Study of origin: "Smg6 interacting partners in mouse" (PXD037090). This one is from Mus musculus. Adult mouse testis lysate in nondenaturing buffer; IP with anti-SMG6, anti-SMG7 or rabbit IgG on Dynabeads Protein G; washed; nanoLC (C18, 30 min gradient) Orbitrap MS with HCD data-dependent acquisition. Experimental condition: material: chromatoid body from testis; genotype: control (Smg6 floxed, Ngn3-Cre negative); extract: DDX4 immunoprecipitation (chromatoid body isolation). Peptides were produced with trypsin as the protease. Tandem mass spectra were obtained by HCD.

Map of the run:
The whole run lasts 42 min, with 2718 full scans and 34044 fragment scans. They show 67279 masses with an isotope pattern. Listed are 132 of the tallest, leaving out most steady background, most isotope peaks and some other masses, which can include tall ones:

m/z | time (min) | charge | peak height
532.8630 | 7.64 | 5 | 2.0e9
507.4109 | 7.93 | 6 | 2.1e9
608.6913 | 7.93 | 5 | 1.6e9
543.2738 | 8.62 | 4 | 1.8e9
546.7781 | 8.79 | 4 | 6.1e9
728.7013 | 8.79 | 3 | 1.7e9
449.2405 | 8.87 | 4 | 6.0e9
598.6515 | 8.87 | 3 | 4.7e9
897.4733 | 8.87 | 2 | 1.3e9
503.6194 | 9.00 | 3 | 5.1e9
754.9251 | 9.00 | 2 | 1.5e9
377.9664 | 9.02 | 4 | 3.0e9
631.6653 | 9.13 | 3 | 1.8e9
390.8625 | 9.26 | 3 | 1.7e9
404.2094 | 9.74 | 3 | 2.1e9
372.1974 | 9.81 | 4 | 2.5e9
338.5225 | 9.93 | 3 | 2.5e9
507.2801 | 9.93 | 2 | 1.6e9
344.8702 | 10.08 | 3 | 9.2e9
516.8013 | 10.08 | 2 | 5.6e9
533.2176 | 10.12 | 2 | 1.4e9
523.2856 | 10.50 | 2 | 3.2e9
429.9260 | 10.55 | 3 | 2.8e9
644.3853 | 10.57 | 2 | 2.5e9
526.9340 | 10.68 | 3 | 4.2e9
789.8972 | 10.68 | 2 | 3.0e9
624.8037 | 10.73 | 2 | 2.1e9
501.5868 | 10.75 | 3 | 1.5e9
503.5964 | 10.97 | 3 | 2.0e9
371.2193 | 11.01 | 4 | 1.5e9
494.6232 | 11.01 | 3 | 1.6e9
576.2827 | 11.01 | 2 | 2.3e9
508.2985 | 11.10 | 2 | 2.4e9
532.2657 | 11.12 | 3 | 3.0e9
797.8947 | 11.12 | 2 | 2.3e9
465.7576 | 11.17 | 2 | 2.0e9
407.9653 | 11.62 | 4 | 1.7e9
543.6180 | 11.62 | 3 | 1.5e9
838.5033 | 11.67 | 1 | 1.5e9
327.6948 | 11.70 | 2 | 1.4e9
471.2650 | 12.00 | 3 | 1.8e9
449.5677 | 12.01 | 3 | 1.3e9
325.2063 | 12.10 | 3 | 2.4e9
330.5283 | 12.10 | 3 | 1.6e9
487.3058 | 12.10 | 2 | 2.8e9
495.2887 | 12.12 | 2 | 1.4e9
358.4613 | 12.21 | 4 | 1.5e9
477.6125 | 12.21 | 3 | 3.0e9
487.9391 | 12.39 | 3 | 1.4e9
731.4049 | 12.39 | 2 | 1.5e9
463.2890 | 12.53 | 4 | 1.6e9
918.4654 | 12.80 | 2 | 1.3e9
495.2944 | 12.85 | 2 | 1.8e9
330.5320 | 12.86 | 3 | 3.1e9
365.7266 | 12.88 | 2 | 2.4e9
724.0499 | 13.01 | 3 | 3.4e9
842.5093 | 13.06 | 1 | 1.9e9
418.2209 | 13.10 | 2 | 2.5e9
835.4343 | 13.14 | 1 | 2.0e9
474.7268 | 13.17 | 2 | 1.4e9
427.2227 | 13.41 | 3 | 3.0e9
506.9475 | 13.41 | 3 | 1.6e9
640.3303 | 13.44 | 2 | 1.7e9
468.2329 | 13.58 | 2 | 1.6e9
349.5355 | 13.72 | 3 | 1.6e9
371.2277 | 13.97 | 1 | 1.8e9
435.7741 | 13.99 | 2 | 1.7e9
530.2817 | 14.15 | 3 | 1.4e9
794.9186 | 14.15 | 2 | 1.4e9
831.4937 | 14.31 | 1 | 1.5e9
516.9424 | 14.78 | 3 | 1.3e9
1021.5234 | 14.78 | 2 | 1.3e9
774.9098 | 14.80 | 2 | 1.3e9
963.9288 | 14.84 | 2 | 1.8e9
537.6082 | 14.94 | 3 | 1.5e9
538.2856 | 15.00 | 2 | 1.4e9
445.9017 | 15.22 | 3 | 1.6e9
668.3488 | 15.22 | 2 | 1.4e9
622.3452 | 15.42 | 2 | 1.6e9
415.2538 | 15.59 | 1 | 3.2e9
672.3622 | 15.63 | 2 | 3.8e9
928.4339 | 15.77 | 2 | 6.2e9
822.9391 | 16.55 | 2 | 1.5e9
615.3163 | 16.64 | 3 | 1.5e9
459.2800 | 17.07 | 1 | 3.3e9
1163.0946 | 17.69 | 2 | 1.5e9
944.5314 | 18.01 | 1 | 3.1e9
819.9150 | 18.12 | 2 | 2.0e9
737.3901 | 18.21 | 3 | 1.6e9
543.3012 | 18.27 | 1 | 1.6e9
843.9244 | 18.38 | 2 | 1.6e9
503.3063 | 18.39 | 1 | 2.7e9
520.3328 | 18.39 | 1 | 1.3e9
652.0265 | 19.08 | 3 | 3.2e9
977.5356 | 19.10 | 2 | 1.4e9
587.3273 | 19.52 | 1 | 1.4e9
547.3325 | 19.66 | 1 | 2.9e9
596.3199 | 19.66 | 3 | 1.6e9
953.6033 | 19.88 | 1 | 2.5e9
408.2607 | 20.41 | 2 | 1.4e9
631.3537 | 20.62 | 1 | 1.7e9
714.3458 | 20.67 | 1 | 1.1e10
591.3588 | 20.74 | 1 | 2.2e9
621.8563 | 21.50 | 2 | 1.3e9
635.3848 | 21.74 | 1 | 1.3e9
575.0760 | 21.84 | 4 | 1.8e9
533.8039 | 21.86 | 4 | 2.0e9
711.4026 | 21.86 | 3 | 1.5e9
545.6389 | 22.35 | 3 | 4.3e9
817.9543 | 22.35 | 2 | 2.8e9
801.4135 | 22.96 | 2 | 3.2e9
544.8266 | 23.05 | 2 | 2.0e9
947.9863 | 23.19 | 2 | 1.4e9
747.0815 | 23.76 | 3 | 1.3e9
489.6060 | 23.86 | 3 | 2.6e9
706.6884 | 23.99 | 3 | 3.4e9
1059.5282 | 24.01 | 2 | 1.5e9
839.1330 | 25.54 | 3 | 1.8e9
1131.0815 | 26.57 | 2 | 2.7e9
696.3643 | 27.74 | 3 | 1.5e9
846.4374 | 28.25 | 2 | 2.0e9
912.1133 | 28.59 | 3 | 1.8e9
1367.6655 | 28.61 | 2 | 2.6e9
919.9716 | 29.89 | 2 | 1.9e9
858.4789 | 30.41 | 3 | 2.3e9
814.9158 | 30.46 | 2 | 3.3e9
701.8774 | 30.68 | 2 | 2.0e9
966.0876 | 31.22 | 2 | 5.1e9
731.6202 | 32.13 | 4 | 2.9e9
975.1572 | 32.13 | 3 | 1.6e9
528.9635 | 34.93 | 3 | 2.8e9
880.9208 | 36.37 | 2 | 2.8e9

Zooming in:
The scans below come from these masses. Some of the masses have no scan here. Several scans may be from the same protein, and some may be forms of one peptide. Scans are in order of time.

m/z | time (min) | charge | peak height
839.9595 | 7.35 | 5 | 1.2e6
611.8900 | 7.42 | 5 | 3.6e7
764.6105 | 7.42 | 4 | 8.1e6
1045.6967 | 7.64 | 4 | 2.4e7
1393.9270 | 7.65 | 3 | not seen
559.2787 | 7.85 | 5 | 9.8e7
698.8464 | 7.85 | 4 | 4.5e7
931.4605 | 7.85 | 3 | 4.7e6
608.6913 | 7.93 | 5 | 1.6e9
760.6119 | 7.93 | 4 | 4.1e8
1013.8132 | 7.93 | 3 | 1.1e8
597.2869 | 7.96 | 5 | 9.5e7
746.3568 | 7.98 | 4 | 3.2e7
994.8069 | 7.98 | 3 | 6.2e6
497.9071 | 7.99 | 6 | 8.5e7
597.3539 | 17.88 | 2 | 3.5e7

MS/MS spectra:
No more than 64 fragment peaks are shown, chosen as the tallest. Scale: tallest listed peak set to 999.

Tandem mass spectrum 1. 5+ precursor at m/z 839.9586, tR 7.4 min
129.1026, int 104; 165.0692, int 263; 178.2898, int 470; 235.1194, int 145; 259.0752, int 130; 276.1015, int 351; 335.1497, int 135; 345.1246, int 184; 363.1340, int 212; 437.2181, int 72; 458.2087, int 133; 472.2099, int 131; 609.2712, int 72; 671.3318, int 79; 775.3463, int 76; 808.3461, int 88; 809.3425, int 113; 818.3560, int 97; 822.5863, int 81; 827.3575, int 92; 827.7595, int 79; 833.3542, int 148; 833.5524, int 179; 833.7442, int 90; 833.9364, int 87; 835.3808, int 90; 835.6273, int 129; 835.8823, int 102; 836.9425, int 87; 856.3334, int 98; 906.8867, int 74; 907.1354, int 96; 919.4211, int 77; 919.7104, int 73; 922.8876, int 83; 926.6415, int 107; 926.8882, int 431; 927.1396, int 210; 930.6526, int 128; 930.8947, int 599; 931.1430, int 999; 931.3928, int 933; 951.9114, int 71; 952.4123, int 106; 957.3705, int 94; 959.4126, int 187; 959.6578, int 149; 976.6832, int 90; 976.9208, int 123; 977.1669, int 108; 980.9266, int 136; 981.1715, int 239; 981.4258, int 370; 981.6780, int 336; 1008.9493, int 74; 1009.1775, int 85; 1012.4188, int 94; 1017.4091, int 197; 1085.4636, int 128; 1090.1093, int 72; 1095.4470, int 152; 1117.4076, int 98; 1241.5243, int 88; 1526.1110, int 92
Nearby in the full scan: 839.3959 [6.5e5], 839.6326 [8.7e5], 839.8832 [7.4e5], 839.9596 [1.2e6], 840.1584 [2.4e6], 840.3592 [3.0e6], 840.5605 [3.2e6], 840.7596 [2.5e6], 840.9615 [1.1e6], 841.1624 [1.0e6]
Labelled peaks: y2 +C(+57.02)R at 335.15, y3 +H at 472.21, y4 +H at 609.27, y6 +C(+57.02)S at 856.33, y7 +T at 957.37, y8 +C(+57.02) at 1117.41, y25 3+ at 1017.41, y27 3+ +PH at 1095.45, b2 +M(+15.99)Q at 276.10, b3 +S at 363.13, b2-NH3 at 259.08, b3-H2O at 345.12, b4-H2O at 458.21
Peptide: M(+15.99)QSLPTTHPHPHSSSRPQSHTSNQC(+57.02)NQC(+57.02)TC(+57.02)SHHC(+57.02)R (high, 90%)
Source protein: Nuclear transition protein 2 (Tnp2, P11378)

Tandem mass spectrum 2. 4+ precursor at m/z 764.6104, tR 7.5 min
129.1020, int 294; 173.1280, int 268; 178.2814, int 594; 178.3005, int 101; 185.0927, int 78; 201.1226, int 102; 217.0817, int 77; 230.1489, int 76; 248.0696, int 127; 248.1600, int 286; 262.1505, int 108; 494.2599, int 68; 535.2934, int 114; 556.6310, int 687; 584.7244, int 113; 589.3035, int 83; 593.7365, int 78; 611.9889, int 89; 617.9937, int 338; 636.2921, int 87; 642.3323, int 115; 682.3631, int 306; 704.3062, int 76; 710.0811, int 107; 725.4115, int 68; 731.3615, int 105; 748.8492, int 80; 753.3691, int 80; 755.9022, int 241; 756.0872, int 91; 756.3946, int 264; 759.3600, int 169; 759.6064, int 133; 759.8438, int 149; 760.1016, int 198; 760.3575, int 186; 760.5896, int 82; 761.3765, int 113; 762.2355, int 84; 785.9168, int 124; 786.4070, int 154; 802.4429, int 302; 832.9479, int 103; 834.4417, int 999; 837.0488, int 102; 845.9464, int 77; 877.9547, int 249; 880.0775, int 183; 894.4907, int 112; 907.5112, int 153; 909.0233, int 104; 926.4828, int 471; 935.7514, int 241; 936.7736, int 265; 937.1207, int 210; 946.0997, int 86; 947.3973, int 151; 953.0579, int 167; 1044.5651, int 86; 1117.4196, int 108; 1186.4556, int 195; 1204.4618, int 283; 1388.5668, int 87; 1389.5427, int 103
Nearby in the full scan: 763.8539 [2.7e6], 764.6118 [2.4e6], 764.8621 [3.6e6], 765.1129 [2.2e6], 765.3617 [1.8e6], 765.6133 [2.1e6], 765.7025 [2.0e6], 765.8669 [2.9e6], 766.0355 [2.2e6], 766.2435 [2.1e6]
Labelled peaks: y2 +SR at 262.15, y6 at 682.36, y8 +PK at 907.51, y9 +H at 1044.57, y14 2+ at 785.92, y15 2+ +P at 834.44, y15 3+ at 556.63, y16 2+ +S at 877.95, y17 2+ +P at 926.48, y17 3+ at 617.99, b2 +SC(+57.02) at 248.07, b12 at 1117.42, b13 +S at 1204.46, y15-CH4SO 2+ at 802.44, y17-CH4SO 2+ at 894.49, b13-H2O at 1186.46, b13-H2O 2+ at 593.74, prec-H2O 4+ at 760.10, prec-NH3 4+ at 760.36, SP internal at 185.09
Peptide: SC(+57.02)SQAGHAGSSSSPSPGPPM(+15.99)KHPKPSVHSR (high, 90%)
Source protein: Nuclear transition protein 2 (Tnp2, P11378)

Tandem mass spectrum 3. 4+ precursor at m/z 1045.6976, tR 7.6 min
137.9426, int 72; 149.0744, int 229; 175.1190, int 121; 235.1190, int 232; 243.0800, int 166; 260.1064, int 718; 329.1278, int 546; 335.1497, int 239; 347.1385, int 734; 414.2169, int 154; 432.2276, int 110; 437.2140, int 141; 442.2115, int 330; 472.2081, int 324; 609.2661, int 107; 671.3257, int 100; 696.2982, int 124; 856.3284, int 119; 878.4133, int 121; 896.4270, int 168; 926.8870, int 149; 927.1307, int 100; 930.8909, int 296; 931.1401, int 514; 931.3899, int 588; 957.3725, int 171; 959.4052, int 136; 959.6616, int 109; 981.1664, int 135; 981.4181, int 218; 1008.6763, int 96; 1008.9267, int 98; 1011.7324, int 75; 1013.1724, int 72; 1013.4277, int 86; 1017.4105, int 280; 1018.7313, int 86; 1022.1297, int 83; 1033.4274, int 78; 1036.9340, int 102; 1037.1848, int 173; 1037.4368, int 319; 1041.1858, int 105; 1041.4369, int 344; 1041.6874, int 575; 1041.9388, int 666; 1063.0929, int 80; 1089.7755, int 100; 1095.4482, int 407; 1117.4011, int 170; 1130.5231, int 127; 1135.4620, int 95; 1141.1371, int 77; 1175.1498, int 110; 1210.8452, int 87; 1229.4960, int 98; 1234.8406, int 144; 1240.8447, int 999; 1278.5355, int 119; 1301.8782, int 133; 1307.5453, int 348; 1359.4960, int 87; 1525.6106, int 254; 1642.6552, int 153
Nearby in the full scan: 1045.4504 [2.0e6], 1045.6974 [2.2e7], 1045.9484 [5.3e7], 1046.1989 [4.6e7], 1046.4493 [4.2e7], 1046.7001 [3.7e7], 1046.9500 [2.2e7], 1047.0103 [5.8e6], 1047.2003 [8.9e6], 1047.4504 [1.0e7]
Compared with scan 1, this peptide measures about 16.00 Da lighter. The peaks in common include that scan's y2, y3, y4, y6, y7, y8, y25 3+ and y27 3+. Shifted by that mass: that scan's b2 to 260.11, b3 to 347.14.
Labelled peaks: y1 +R at 175.12, y2 +C(+57.02) at 335.15, y3 +H at 472.21, y4 +H at 609.27, y5 +S at 696.30, y6 +C(+57.02) at 856.33, y7 +T at 957.37, y8 +C(+57.02) at 1117.40, y10 +NQ at 1359.50, y25 2+ at 1525.61, y25 3+ at 1017.41, y26 3+ +H at 1063.09, y27 2+ +P at 1642.66, y27 3+ at 1095.45, y28 3+ +H at 1141.14, y31 3+ +PTT at 1240.84, y32 3+ +L at 1278.54, y33 3+ +S at 1307.55, b2 +MQ at 260.11, b3 +S at 347.14, b8 at 896.43, b10 +PH at 1130.52, b2-NH3 at 243.08, b3-H2O at 329.13, b4-H2O at 442.21, b8-H2O at 878.41, prec-H2O 4+ at 1041.19, prec-NH3 4+ at 1041.44, HP internal at 235.12, PTTH internal at 437.21, PTTHPH internal at 671.33, prec-NH3 4+ isotope at 1041.69, prec-NH3 4+ 2nd isotope at 1041.94
Peptide: MQSLPTTHPHPHSSSRPQSHTSNQC(+57.02)NQC(+57.02)TC(+57.02)SHHC(+57.02)R (high, 90%)
Source protein: Nuclear transition protein 2 (Tnp2, P11378)

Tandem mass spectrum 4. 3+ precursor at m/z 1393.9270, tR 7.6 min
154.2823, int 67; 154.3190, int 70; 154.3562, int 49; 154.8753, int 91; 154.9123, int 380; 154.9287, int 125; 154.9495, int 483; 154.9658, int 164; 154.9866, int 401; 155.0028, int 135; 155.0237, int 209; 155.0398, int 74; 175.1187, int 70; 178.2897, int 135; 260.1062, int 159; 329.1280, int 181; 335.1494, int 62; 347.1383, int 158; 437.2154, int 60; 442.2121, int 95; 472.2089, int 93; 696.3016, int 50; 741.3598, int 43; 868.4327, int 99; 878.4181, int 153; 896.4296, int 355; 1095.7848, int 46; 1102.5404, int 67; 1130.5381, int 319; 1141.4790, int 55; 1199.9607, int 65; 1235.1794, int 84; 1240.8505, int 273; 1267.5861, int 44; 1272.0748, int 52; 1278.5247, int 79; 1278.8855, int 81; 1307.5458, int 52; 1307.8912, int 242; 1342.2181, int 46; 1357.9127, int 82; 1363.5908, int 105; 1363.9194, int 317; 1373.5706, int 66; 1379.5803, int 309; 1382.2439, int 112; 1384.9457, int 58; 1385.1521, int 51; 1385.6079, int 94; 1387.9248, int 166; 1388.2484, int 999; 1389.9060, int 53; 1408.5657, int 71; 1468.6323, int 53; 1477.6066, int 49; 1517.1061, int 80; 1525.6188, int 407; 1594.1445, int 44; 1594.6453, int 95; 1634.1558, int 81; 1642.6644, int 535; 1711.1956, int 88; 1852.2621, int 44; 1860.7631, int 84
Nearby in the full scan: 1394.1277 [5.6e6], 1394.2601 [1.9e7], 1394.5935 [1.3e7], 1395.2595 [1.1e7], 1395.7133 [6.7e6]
Same neutral mass as scan 3, in a different charge state and at about the same time. Recurring here: that scan's b8, b10, y1, y2, y3, y5, y25 2+ and y27 2+.
Labelled peaks: y1 +R at 175.12, y2 +C(+57.02) at 335.15, y3 +H at 472.21, y5 +SH at 696.30, y19 2+ at 1199.96, y23 2+ at 1408.57, y25 2+ +PH at 1525.62, y26 2+ +H at 1594.14, y27 2+ +P at 1642.66, y28 2+ +H at 1711.20, y31 2+ +PTT at 1860.76, b2 +MQ at 260.11, b3 +S at 347.14, b8 at 896.43, b10 +PH at 1130.54, y25-NH3 2+ at 1517.11, y27-NH3 2+ at 1634.16, y31-NH3 2+ at 1852.26, b3-H2O at 329.13, b4-H2O at 442.21, b7-H2O at 741.36, b8-H2O at 878.42, a8 at 868.43, a10 at 1102.54, prec-H2O 3+ at 1387.92, prec-NH3 3+ at 1388.25, PTTH internal at 437.22, y26 2+ isotope at 1594.65
Peptide: MQSLPTTHPHPHSSSRPQSHTSNQC(+57.02)NQC(+57.02)TC(+57.02)SHHC(+57.02)R (high, 90%)
Source protein: Nuclear transition protein 2 (Tnp2, P11378)

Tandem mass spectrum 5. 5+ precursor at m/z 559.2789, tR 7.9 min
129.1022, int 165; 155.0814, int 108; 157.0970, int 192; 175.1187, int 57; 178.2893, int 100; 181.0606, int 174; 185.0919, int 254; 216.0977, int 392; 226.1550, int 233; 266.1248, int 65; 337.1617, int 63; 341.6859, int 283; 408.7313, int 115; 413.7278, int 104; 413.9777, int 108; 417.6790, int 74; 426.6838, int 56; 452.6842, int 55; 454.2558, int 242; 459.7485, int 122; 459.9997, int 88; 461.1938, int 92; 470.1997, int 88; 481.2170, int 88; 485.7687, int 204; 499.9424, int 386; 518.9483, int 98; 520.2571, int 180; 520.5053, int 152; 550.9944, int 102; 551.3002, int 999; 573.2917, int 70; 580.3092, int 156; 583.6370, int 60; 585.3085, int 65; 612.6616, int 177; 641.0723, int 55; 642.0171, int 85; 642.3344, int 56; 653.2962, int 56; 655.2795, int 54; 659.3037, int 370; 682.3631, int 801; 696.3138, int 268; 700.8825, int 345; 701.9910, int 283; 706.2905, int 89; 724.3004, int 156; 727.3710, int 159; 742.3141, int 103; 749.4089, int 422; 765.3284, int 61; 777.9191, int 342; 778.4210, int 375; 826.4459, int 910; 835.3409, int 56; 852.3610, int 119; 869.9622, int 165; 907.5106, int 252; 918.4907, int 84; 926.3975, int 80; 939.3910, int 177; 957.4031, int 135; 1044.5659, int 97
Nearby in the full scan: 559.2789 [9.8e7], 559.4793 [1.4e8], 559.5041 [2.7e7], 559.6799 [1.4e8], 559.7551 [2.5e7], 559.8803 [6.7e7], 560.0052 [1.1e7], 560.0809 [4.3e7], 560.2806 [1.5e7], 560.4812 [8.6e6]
Relative to scan 2, the neutral mass is about 263.05 Da lighter. Shared peaks include that scan's y6, y8 and y9.
Labelled peaks: y1 +R at 175.12, y5 at 585.31, y6 +P at 682.36, y6 2+ at 341.69, y8 +PK at 907.51, y8 2+ at 454.26, y9 +H at 1044.57, y12 2+ +PMK at 700.88, y13 2+ +P at 749.41, y13 3+ at 499.94, y14 2+ +G at 777.92, y14 3+ at 518.95, y15 2+ +P at 826.45, y15 3+ at 551.30, y16 2+ +S at 869.96, y16 3+ at 580.31, y17 2+ +P at 918.49, y17 3+ at 612.66, b2 +SQ at 216.10, b5 +AGH at 481.22, b11 at 957.40, b9-H2O at 765.33, b10-H2O at 852.36, b10-H2O 2+ at 426.68, b11-H2O at 939.39, b11-H2O 2+ at 470.20, PG internal at 155.08, SP-CO internal at 157.10, SP internal at 185.09, PK internal at 226.16, AGH internal at 266.12, AGHA internal at 337.16, y14 2+ isotope at 778.42
Peptide: SQAGHAGSSSSPSPGPPMKHPKPSVHSR (very high, 99%)
Source protein: Nuclear transition protein 2 (Tnp2, P11378)

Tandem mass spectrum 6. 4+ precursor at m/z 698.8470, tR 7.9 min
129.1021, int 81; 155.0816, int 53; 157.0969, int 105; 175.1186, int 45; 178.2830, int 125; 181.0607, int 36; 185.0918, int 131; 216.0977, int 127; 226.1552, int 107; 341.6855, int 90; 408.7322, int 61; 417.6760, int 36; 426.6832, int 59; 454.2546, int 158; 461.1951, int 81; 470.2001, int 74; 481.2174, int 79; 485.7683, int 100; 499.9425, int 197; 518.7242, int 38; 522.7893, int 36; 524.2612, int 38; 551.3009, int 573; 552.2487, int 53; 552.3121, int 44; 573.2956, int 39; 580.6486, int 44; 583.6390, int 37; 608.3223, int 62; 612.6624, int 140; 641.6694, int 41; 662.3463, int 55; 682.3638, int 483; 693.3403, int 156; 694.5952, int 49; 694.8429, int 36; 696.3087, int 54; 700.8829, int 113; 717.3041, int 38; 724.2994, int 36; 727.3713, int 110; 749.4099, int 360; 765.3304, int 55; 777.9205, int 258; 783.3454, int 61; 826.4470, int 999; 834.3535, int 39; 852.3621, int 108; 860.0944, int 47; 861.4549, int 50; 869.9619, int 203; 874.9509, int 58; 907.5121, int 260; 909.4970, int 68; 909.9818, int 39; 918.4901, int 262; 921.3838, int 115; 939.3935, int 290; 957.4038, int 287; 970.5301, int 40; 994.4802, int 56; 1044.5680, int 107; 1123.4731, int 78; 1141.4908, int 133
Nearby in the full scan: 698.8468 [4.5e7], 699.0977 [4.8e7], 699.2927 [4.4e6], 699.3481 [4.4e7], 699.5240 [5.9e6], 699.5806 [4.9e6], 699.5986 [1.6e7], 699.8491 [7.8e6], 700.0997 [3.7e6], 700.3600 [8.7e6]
Same neutral mass as scan 5, at another charge and at about the same time. Recurring here: scan 5's y13 2+, y13 3+, y14 2+, y15 2+, y15 3+, y16 2+, y17 2+ and y17 3+.
Labelled peaks: y1 +R at 175.12, y6 at 682.36, y6 2+ at 341.69, y8 +PK at 907.51, y8 2+ at 454.25, y9 +H at 1044.57, y9 2+ at 522.79, y12 2+ +PMK at 700.88, y13 2+ +P at 749.41, y13 3+ at 499.94, y14 2+ +G at 777.92, y15 2+ +P at 826.45, y15 3+ at 551.30, y16 2+ +S at 869.96, y17 2+ +P at 918.49, y17 3+ at 612.66, y18 3+ +S at 641.67, b2 +SQ at 216.10, b5 +AGH at 481.22, b6 +A at 552.25, b8 +GS at 696.31, b9 +S at 783.35, b11 +SS at 957.40, b13 +PS at 1141.49, y16-NH3 2+ at 861.45, y17-NH3 2+ at 909.98, b9-H2O at 765.33, b10-H2O at 852.36, b10-H2O 2+ at 426.68, b11-H2O at 939.39, b11-H2O 2+ at 470.20, b12-H2O 2+ at 518.72, b13-H2O at 1123.47, a6 at 524.26, prec-NH3 4+ at 694.60, PG internal at 155.08, SP-CO internal at 157.10, SP internal at 185.09, PK internal at 226.16, PGPPMK internal at 608.32, prec-NH3 4+ isotope at 694.84
Peptide: SQAGHAGSSSSPSPGPPMKHPKPSVHSR (very high, 99%)
Source protein: Nuclear transition protein 2 (Tnp2, P11378)

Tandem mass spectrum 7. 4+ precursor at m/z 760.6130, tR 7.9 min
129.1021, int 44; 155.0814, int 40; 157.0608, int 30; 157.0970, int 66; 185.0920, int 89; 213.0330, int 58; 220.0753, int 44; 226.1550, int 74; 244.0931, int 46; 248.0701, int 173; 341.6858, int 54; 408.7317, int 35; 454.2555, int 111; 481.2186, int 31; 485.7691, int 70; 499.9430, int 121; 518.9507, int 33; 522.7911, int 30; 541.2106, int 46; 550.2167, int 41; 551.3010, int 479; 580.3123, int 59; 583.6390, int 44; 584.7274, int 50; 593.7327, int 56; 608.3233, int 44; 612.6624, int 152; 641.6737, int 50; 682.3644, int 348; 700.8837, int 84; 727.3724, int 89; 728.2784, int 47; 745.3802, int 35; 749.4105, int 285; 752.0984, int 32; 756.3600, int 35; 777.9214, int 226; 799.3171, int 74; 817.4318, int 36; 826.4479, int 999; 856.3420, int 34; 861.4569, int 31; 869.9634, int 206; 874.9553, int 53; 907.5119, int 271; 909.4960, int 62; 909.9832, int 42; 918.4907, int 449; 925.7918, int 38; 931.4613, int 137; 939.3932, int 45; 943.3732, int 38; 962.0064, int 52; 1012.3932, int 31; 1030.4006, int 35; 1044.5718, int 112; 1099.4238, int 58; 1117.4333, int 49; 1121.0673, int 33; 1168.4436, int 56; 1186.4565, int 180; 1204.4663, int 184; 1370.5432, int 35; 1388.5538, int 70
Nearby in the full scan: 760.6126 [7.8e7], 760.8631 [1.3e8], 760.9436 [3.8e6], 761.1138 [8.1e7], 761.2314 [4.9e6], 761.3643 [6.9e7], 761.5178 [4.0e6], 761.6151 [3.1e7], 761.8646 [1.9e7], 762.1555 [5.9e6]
Compared with scan 2, this peptide measures about 15.99 Da lighter. The peaks in common include scan 2's b2, b12, b13, y6, y8 and y9. Shifted by that mass, divided by the ion's charge: that scan's y14 2+ to 777.92, y15 2+ to 826.45, y15 3+ to 551.30, y16 2+ to 869.96, y17 2+ to 918.49.
Labelled peaks: y6 at 682.36, y6 2+ at 341.69, y8 +PK at 907.51, y8 2+ at 454.26, y9 +H at 1044.57, y9 2+ at 522.79, y12 2+ +PMK at 700.88, y13 2+ +P at 749.41, y13 3+ at 499.94, y14 2+ +G at 777.92, y14 3+ at 518.95, y15 2+ +P at 826.45, y15 3+ at 551.30, y16 2+ +S at 869.96, y16 3+ at 580.31, y17 2+ +P at 918.49, y17 3+ at 612.66, y18 2+ +S at 962.01, y18 3+ at 641.67, y22 2+ at 1121.07, y28 3+ at 931.46, b2 +SC(+57.02) at 248.07, b7 at 728.28, b8 +A at 799.32, b9 +G at 856.34, b10 +S at 943.37, b11 +S at 1030.40, b12 +S at 1117.43, b13 +S at 1204.47, b15 +PS at 1388.55, y16-NH3 2+ at 861.46, y17-NH3 2+ at 909.98, b11-H2O at 1012.39, b12-H2O at 1099.42, b12-H2O 2+ at 550.22, b13-H2O at 1186.46, b13-H2O 2+ at 593.73, b15-H2O at 1370.54, a2 at 220.08, prec-NH3 4+ at 756.36, PG internal at 155.08, SP-CO internal at 157.10, SP internal at 185.09, PK internal at 226.16, PGPPMK internal at 608.32
Peptide: SC(+57.02)SQAGHAGSSSSPSPGPPMKHPKPSVHSR (very high, 99%)
Source protein: Nuclear transition protein 2 (Tnp2, P11378)

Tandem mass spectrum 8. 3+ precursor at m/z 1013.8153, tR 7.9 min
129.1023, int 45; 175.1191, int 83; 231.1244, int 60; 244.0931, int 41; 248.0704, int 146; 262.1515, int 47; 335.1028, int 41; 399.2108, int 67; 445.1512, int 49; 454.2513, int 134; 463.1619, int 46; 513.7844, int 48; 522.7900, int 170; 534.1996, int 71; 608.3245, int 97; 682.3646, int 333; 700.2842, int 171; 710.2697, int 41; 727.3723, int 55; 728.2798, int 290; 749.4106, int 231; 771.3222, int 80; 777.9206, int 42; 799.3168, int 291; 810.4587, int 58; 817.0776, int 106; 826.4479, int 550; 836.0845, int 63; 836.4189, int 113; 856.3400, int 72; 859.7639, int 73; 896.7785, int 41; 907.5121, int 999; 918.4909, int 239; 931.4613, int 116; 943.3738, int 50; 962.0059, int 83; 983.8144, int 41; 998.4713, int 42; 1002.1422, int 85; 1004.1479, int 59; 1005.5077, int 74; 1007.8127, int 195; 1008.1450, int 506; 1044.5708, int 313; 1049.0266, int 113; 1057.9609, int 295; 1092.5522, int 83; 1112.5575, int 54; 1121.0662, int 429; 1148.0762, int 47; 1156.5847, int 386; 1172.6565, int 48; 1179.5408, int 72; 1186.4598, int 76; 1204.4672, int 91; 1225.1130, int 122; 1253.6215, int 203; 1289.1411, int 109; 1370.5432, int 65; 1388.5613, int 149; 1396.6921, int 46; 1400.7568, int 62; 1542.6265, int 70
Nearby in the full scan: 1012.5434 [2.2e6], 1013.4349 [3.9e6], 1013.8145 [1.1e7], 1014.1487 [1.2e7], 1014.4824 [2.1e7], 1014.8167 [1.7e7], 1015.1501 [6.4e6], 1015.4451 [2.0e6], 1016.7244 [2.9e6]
Same neutral mass as scan 7, at another charge and at about the same time. The peaks in common include that scan's y9 2+, y13 2+, y14 2+, y15 2+, y17 2+, y18 2+, y22 2+ and y28 3+.
Labelled peaks: y1 +R at 175.12, y2 +S at 262.15, y3 +H at 399.21, y6 +PSV at 682.36, y7 +K at 810.46, y8 +P at 907.51, y9 +H at 1044.57, y9 2+ at 522.79, y10 +K at 1172.66, y12 +PM at 1400.76, y13 2+ +P at 749.41, y14 2+ +G at 777.92, y15 2+ +P at 826.45, y17 2+ +PS at 918.49, y18 2+ +S at 962.01, y21 2+ +SSS at 1092.55, y22 2+ +G at 1121.07, y23 2+ +A at 1156.58, y24 2+ +H at 1225.11, y25 2+ +G at 1253.62, y26 2+ +A at 1289.14, y28 2+ +SQ at 1396.69, y28 3+ at 931.46, b2 +SC(+57.02) at 248.07, b3 +S at 335.10, b4 +Q at 463.16, b5 +A at 534.20, b7 +GH at 728.28, b8 +A at 799.32, b9 +G at 856.34, b10 +S at 943.37, b13 +SSS at 1204.47, b15 +PS at 1388.56, b17 +PG at 1542.63, b24 2+ at 1179.54, y9-H2O 2+ at 513.78, y22-NH3 2+ at 1112.56, y23-NH3 2+ at 1148.08, b4-H2O at 445.15, b7-H2O at 710.27, b13-H2O at 1186.46, b15-H2O at 1370.54, b22-H2O 2+ at 1057.96, a7 at 700.28, a8 at 771.32, prec-H2O 3+ at 1007.81, prec-NH3 3+ at 1008.15, PPMK internal at 454.25, PGPPMK internal at 608.32
Peptide: SC(+57.02)SQAGHAGSSSSPSPGPPMKHPKPSVHSR (very high, 99%)
Source protein: Nuclear transition protein 2 (Tnp2, P11378)

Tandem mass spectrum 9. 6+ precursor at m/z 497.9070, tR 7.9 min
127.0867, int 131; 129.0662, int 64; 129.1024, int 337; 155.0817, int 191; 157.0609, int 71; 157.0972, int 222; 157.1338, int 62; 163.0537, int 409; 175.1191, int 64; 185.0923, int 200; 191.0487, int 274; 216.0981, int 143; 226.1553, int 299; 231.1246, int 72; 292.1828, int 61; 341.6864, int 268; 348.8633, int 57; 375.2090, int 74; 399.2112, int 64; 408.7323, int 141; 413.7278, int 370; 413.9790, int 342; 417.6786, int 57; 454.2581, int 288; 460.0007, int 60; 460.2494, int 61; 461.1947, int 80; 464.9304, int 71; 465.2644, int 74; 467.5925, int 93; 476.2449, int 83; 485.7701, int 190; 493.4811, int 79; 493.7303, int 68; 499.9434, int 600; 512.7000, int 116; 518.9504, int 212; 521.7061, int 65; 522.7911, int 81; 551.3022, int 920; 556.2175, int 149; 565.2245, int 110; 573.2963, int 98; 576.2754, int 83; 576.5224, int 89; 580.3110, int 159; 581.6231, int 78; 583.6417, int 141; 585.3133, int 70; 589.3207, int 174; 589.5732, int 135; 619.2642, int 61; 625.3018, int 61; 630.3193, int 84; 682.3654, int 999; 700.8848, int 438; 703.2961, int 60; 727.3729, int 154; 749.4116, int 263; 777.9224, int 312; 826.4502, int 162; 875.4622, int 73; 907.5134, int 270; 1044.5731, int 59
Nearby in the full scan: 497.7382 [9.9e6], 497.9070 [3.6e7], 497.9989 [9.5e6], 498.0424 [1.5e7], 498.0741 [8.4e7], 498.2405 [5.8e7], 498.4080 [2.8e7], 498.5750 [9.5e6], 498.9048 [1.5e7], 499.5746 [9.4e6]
Relative to scan 7, this peptide measures about 57.02 Da lighter. Recurring here: that scan's y12 2+, y13 2+, y13 3+, y14 2+, y14 3+, y15 2+, y15 3+ and y16 3+. Shifted by that mass: scan 7's b2 to 191.05.
Labelled peaks: y1 +R at 175.12, y3 +HS at 399.21, y5 +SV at 585.31, y6 +P at 682.37, y6 2+ at 341.69, y8 +PK at 907.51, y8 2+ at 454.26, y9 +H at 1044.57, y9 2+ at 522.79, y9 3+ at 348.86, y12 2+ +PMK at 700.88, y12 3+ at 467.59, y13 2+ +P at 749.41, y13 3+ at 499.94, y14 2+ +G at 777.92, y14 3+ at 518.95, y15 2+ +P at 826.45, y15 3+ at 551.30, y16 3+ +S at 580.31, b2 +SC at 191.05, b12-H2O 2+ at 521.71, b13-H2O 2+ at 565.22, a2 at 163.05, PG-CO internal at 127.09, AG internal at 129.07, PG internal at 155.08, SP-CO internal at 157.10, SP internal at 185.09, SQ internal at 216.10, PK internal at 226.16
Peptide: SCSQAGHAGSSSSPSPGPPMKHPKPSVHSR (high, 90%)
Source protein: Nuclear transition protein 2 (Tnp2, P11378)

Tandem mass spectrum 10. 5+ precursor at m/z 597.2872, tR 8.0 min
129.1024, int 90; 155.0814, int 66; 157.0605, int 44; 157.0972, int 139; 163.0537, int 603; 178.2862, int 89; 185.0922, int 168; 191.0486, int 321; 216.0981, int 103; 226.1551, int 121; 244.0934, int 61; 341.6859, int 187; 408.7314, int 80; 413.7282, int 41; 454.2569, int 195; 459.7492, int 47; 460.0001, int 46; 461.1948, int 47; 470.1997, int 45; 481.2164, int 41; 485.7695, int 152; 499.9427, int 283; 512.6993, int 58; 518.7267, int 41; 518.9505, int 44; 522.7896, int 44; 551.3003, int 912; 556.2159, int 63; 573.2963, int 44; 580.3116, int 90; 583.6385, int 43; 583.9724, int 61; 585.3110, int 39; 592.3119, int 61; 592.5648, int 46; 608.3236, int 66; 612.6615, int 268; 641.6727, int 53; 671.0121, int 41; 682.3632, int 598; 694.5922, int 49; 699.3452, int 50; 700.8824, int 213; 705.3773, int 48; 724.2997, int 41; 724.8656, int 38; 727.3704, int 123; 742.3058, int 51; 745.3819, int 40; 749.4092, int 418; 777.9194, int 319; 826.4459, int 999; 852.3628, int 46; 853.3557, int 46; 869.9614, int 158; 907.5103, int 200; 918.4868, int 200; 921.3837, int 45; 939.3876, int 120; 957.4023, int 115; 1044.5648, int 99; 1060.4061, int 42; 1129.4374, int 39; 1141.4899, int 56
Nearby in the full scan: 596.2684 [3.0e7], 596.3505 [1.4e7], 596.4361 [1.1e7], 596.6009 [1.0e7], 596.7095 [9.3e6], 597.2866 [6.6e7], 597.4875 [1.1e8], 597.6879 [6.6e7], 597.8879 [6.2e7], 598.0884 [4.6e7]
Same neutral mass as scan 9, in a different charge state and at about the same time. Shared peaks include that scan's y12 2+, y13 2+, y13 3+, y14 2+, y14 3+, y15 2+, y15 3+ and y16 3+.
Labelled peaks: y5 at 585.31, y6 +P at 682.36, y6 2+ at 341.69, y8 +PK at 907.51, y8 2+ at 454.26, y9 +H at 1044.56, y9 2+ at 522.79, y12 2+ +PMK at 700.88, y13 2+ +P at 749.41, y13 3+ at 499.94, y14 2+ +G at 777.92, y14 3+ at 518.95, y15 2+ +P at 826.45, y15 3+ at 551.30, y16 2+ +S at 869.96, y16 3+ at 580.31, y17 2+ +P at 918.49, y17 3+ at 612.66, y18 3+ +S at 641.67, b2 +SC at 191.05, b12 at 1060.41, b13-H2O at 1129.44, a2 at 163.05, PG internal at 155.08, SP-CO internal at 157.10, SP internal at 185.09, SQ internal at 216.10, PK internal at 226.16, PGPPMK internal at 608.32
Peptide: SCSQAGHAGSSSSPSPGPPMKHPKPSVHSR (high, 90%)
Source protein: Nuclear transition protein 2 (Tnp2, P11378)

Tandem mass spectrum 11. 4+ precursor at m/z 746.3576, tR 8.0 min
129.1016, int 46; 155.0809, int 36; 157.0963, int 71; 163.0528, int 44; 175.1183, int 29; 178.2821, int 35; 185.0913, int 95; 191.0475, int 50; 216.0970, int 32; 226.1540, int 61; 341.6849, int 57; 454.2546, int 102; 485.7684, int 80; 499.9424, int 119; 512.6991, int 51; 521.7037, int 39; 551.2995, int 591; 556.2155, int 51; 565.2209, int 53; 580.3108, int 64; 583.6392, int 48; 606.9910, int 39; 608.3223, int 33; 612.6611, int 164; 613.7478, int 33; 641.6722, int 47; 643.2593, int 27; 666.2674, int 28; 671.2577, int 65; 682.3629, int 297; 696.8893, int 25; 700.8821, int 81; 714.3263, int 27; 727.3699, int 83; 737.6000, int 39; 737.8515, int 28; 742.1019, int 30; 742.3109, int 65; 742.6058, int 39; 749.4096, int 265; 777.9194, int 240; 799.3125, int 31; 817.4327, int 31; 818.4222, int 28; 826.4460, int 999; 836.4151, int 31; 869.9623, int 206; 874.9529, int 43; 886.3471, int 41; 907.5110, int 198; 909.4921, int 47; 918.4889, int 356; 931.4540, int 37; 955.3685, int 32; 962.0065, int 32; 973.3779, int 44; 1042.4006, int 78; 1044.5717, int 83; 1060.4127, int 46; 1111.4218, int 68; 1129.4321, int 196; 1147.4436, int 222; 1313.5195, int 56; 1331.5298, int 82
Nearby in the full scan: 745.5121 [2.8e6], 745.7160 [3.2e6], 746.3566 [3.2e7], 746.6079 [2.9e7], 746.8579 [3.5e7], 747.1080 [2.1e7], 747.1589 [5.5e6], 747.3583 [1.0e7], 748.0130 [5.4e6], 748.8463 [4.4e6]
The same neutral mass as scan 10, in a different charge state and at about the same time. Recurring here: scan 10's y14 2+, y15 2+, y15 3+, y16 2+, y16 3+, y17 2+, y17 3+ and y18 3+.
Labelled peaks: y1 +R at 175.12, y6 at 682.36, y6 2+ at 341.68, y8 +PK at 907.51, y8 2+ at 454.25, y9 +H at 1044.57, y12 2+ +PMK at 700.88, y13 2+ +P at 749.41, y13 3+ at 499.94, y14 2+ +G at 777.92, y15 2+ +P at 826.45, y15 3+ at 551.30, y16 2+ +S at 869.96, y16 3+ at 580.31, y17 2+ +P at 918.49, y17 3+ at 612.66, y18 2+ +S at 962.01, y18 3+ at 641.67, y28 3+ at 931.45, b2 +SC at 191.05, b7 at 671.26, b9 +AG at 799.31, b10 +S at 886.35, b11 +S at 973.38, b12 +S at 1060.41, b13 +S at 1147.44, b15 +PS at 1331.53, b15 2+ at 666.27, b11-H2O at 955.37, b12-H2O at 1042.40, b12-H2O 2+ at 521.70, b13-H2O at 1129.43, b13-H2O 2+ at 565.22, b14-H2O 2+ at 613.75, b15-H2O at 1313.52, a2 at 163.05, a7 at 643.26, prec-NH3 4+ at 742.10, PG internal at 155.08, SP-CO internal at 157.10, SP internal at 185.09, SQ internal at 216.10, PK internal at 226.15, PGPPMK internal at 608.32
Peptide: SCSQAGHAGSSSSPSPGPPMKHPKPSVHSR (very high, 99%)
Source protein: Nuclear transition protein 2 (Tnp2, P11378)

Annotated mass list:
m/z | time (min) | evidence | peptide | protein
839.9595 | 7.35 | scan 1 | M(+15.99)QSLPTTHPHPHSSSRPQSHTSNQC(+57.02)NQC(+57.02)TC(+57.02)SHHC(+57.02)R | Tnp2
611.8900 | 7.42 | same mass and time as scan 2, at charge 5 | SC(+57.02)SQAGHAGSSSSPSPGPPM(+15.99)KHPKPSVHSR | Tnp2
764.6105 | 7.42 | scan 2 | SC(+57.02)SQAGHAGSSSSPSPGPPM(+15.99)KHPKPSVHSR | Tnp2
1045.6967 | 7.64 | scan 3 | MQSLPTTHPHPHSSSRPQSHTSNQC(+57.02)NQC(+57.02)TC(+57.02)SHHC(+57.02)R | Tnp2
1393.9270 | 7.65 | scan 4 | MQSLPTTHPHPHSSSRPQSHTSNQC(+57.02)NQC(+57.02)TC(+57.02)SHHC(+57.02)R | Tnp2
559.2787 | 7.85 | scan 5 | SQAGHAGSSSSPSPGPPMKHPKPSVHSR | Tnp2
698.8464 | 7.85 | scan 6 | SQAGHAGSSSSPSPGPPMKHPKPSVHSR | Tnp2
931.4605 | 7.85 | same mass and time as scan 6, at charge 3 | SQAGHAGSSSSPSPGPPMKHPKPSVHSR | Tnp2
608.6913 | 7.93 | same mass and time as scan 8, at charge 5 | SC(+57.02)SQAGHAGSSSSPSPGPPMKHPKPSVHSR | Tnp2
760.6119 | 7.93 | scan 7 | SC(+57.02)SQAGHAGSSSSPSPGPPMKHPKPSVHSR | Tnp2
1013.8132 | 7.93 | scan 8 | SC(+57.02)SQAGHAGSSSSPSPGPPMKHPKPSVHSR | Tnp2
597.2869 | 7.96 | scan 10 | SCSQAGHAGSSSSPSPGPPMKHPKPSVHSR | Tnp2
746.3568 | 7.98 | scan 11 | SCSQAGHAGSSSSPSPGPPMKHPKPSVHSR | Tnp2
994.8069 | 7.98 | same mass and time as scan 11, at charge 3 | SCSQAGHAGSSSSPSPGPPMKHPKPSVHSR | Tnp2
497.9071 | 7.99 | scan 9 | SCSQAGHAGSSSSPSPGPPMKHPKPSVHSR | Tnp2
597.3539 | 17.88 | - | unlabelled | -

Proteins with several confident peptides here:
- Scans 1, 2, 3, 4, 5, 6, 7, 8, 9, 10 and 11: 3 peptides of Nuclear transition protein 2 (Tnp2, P11378). These scans cover residues 5-69 of its 117 residues.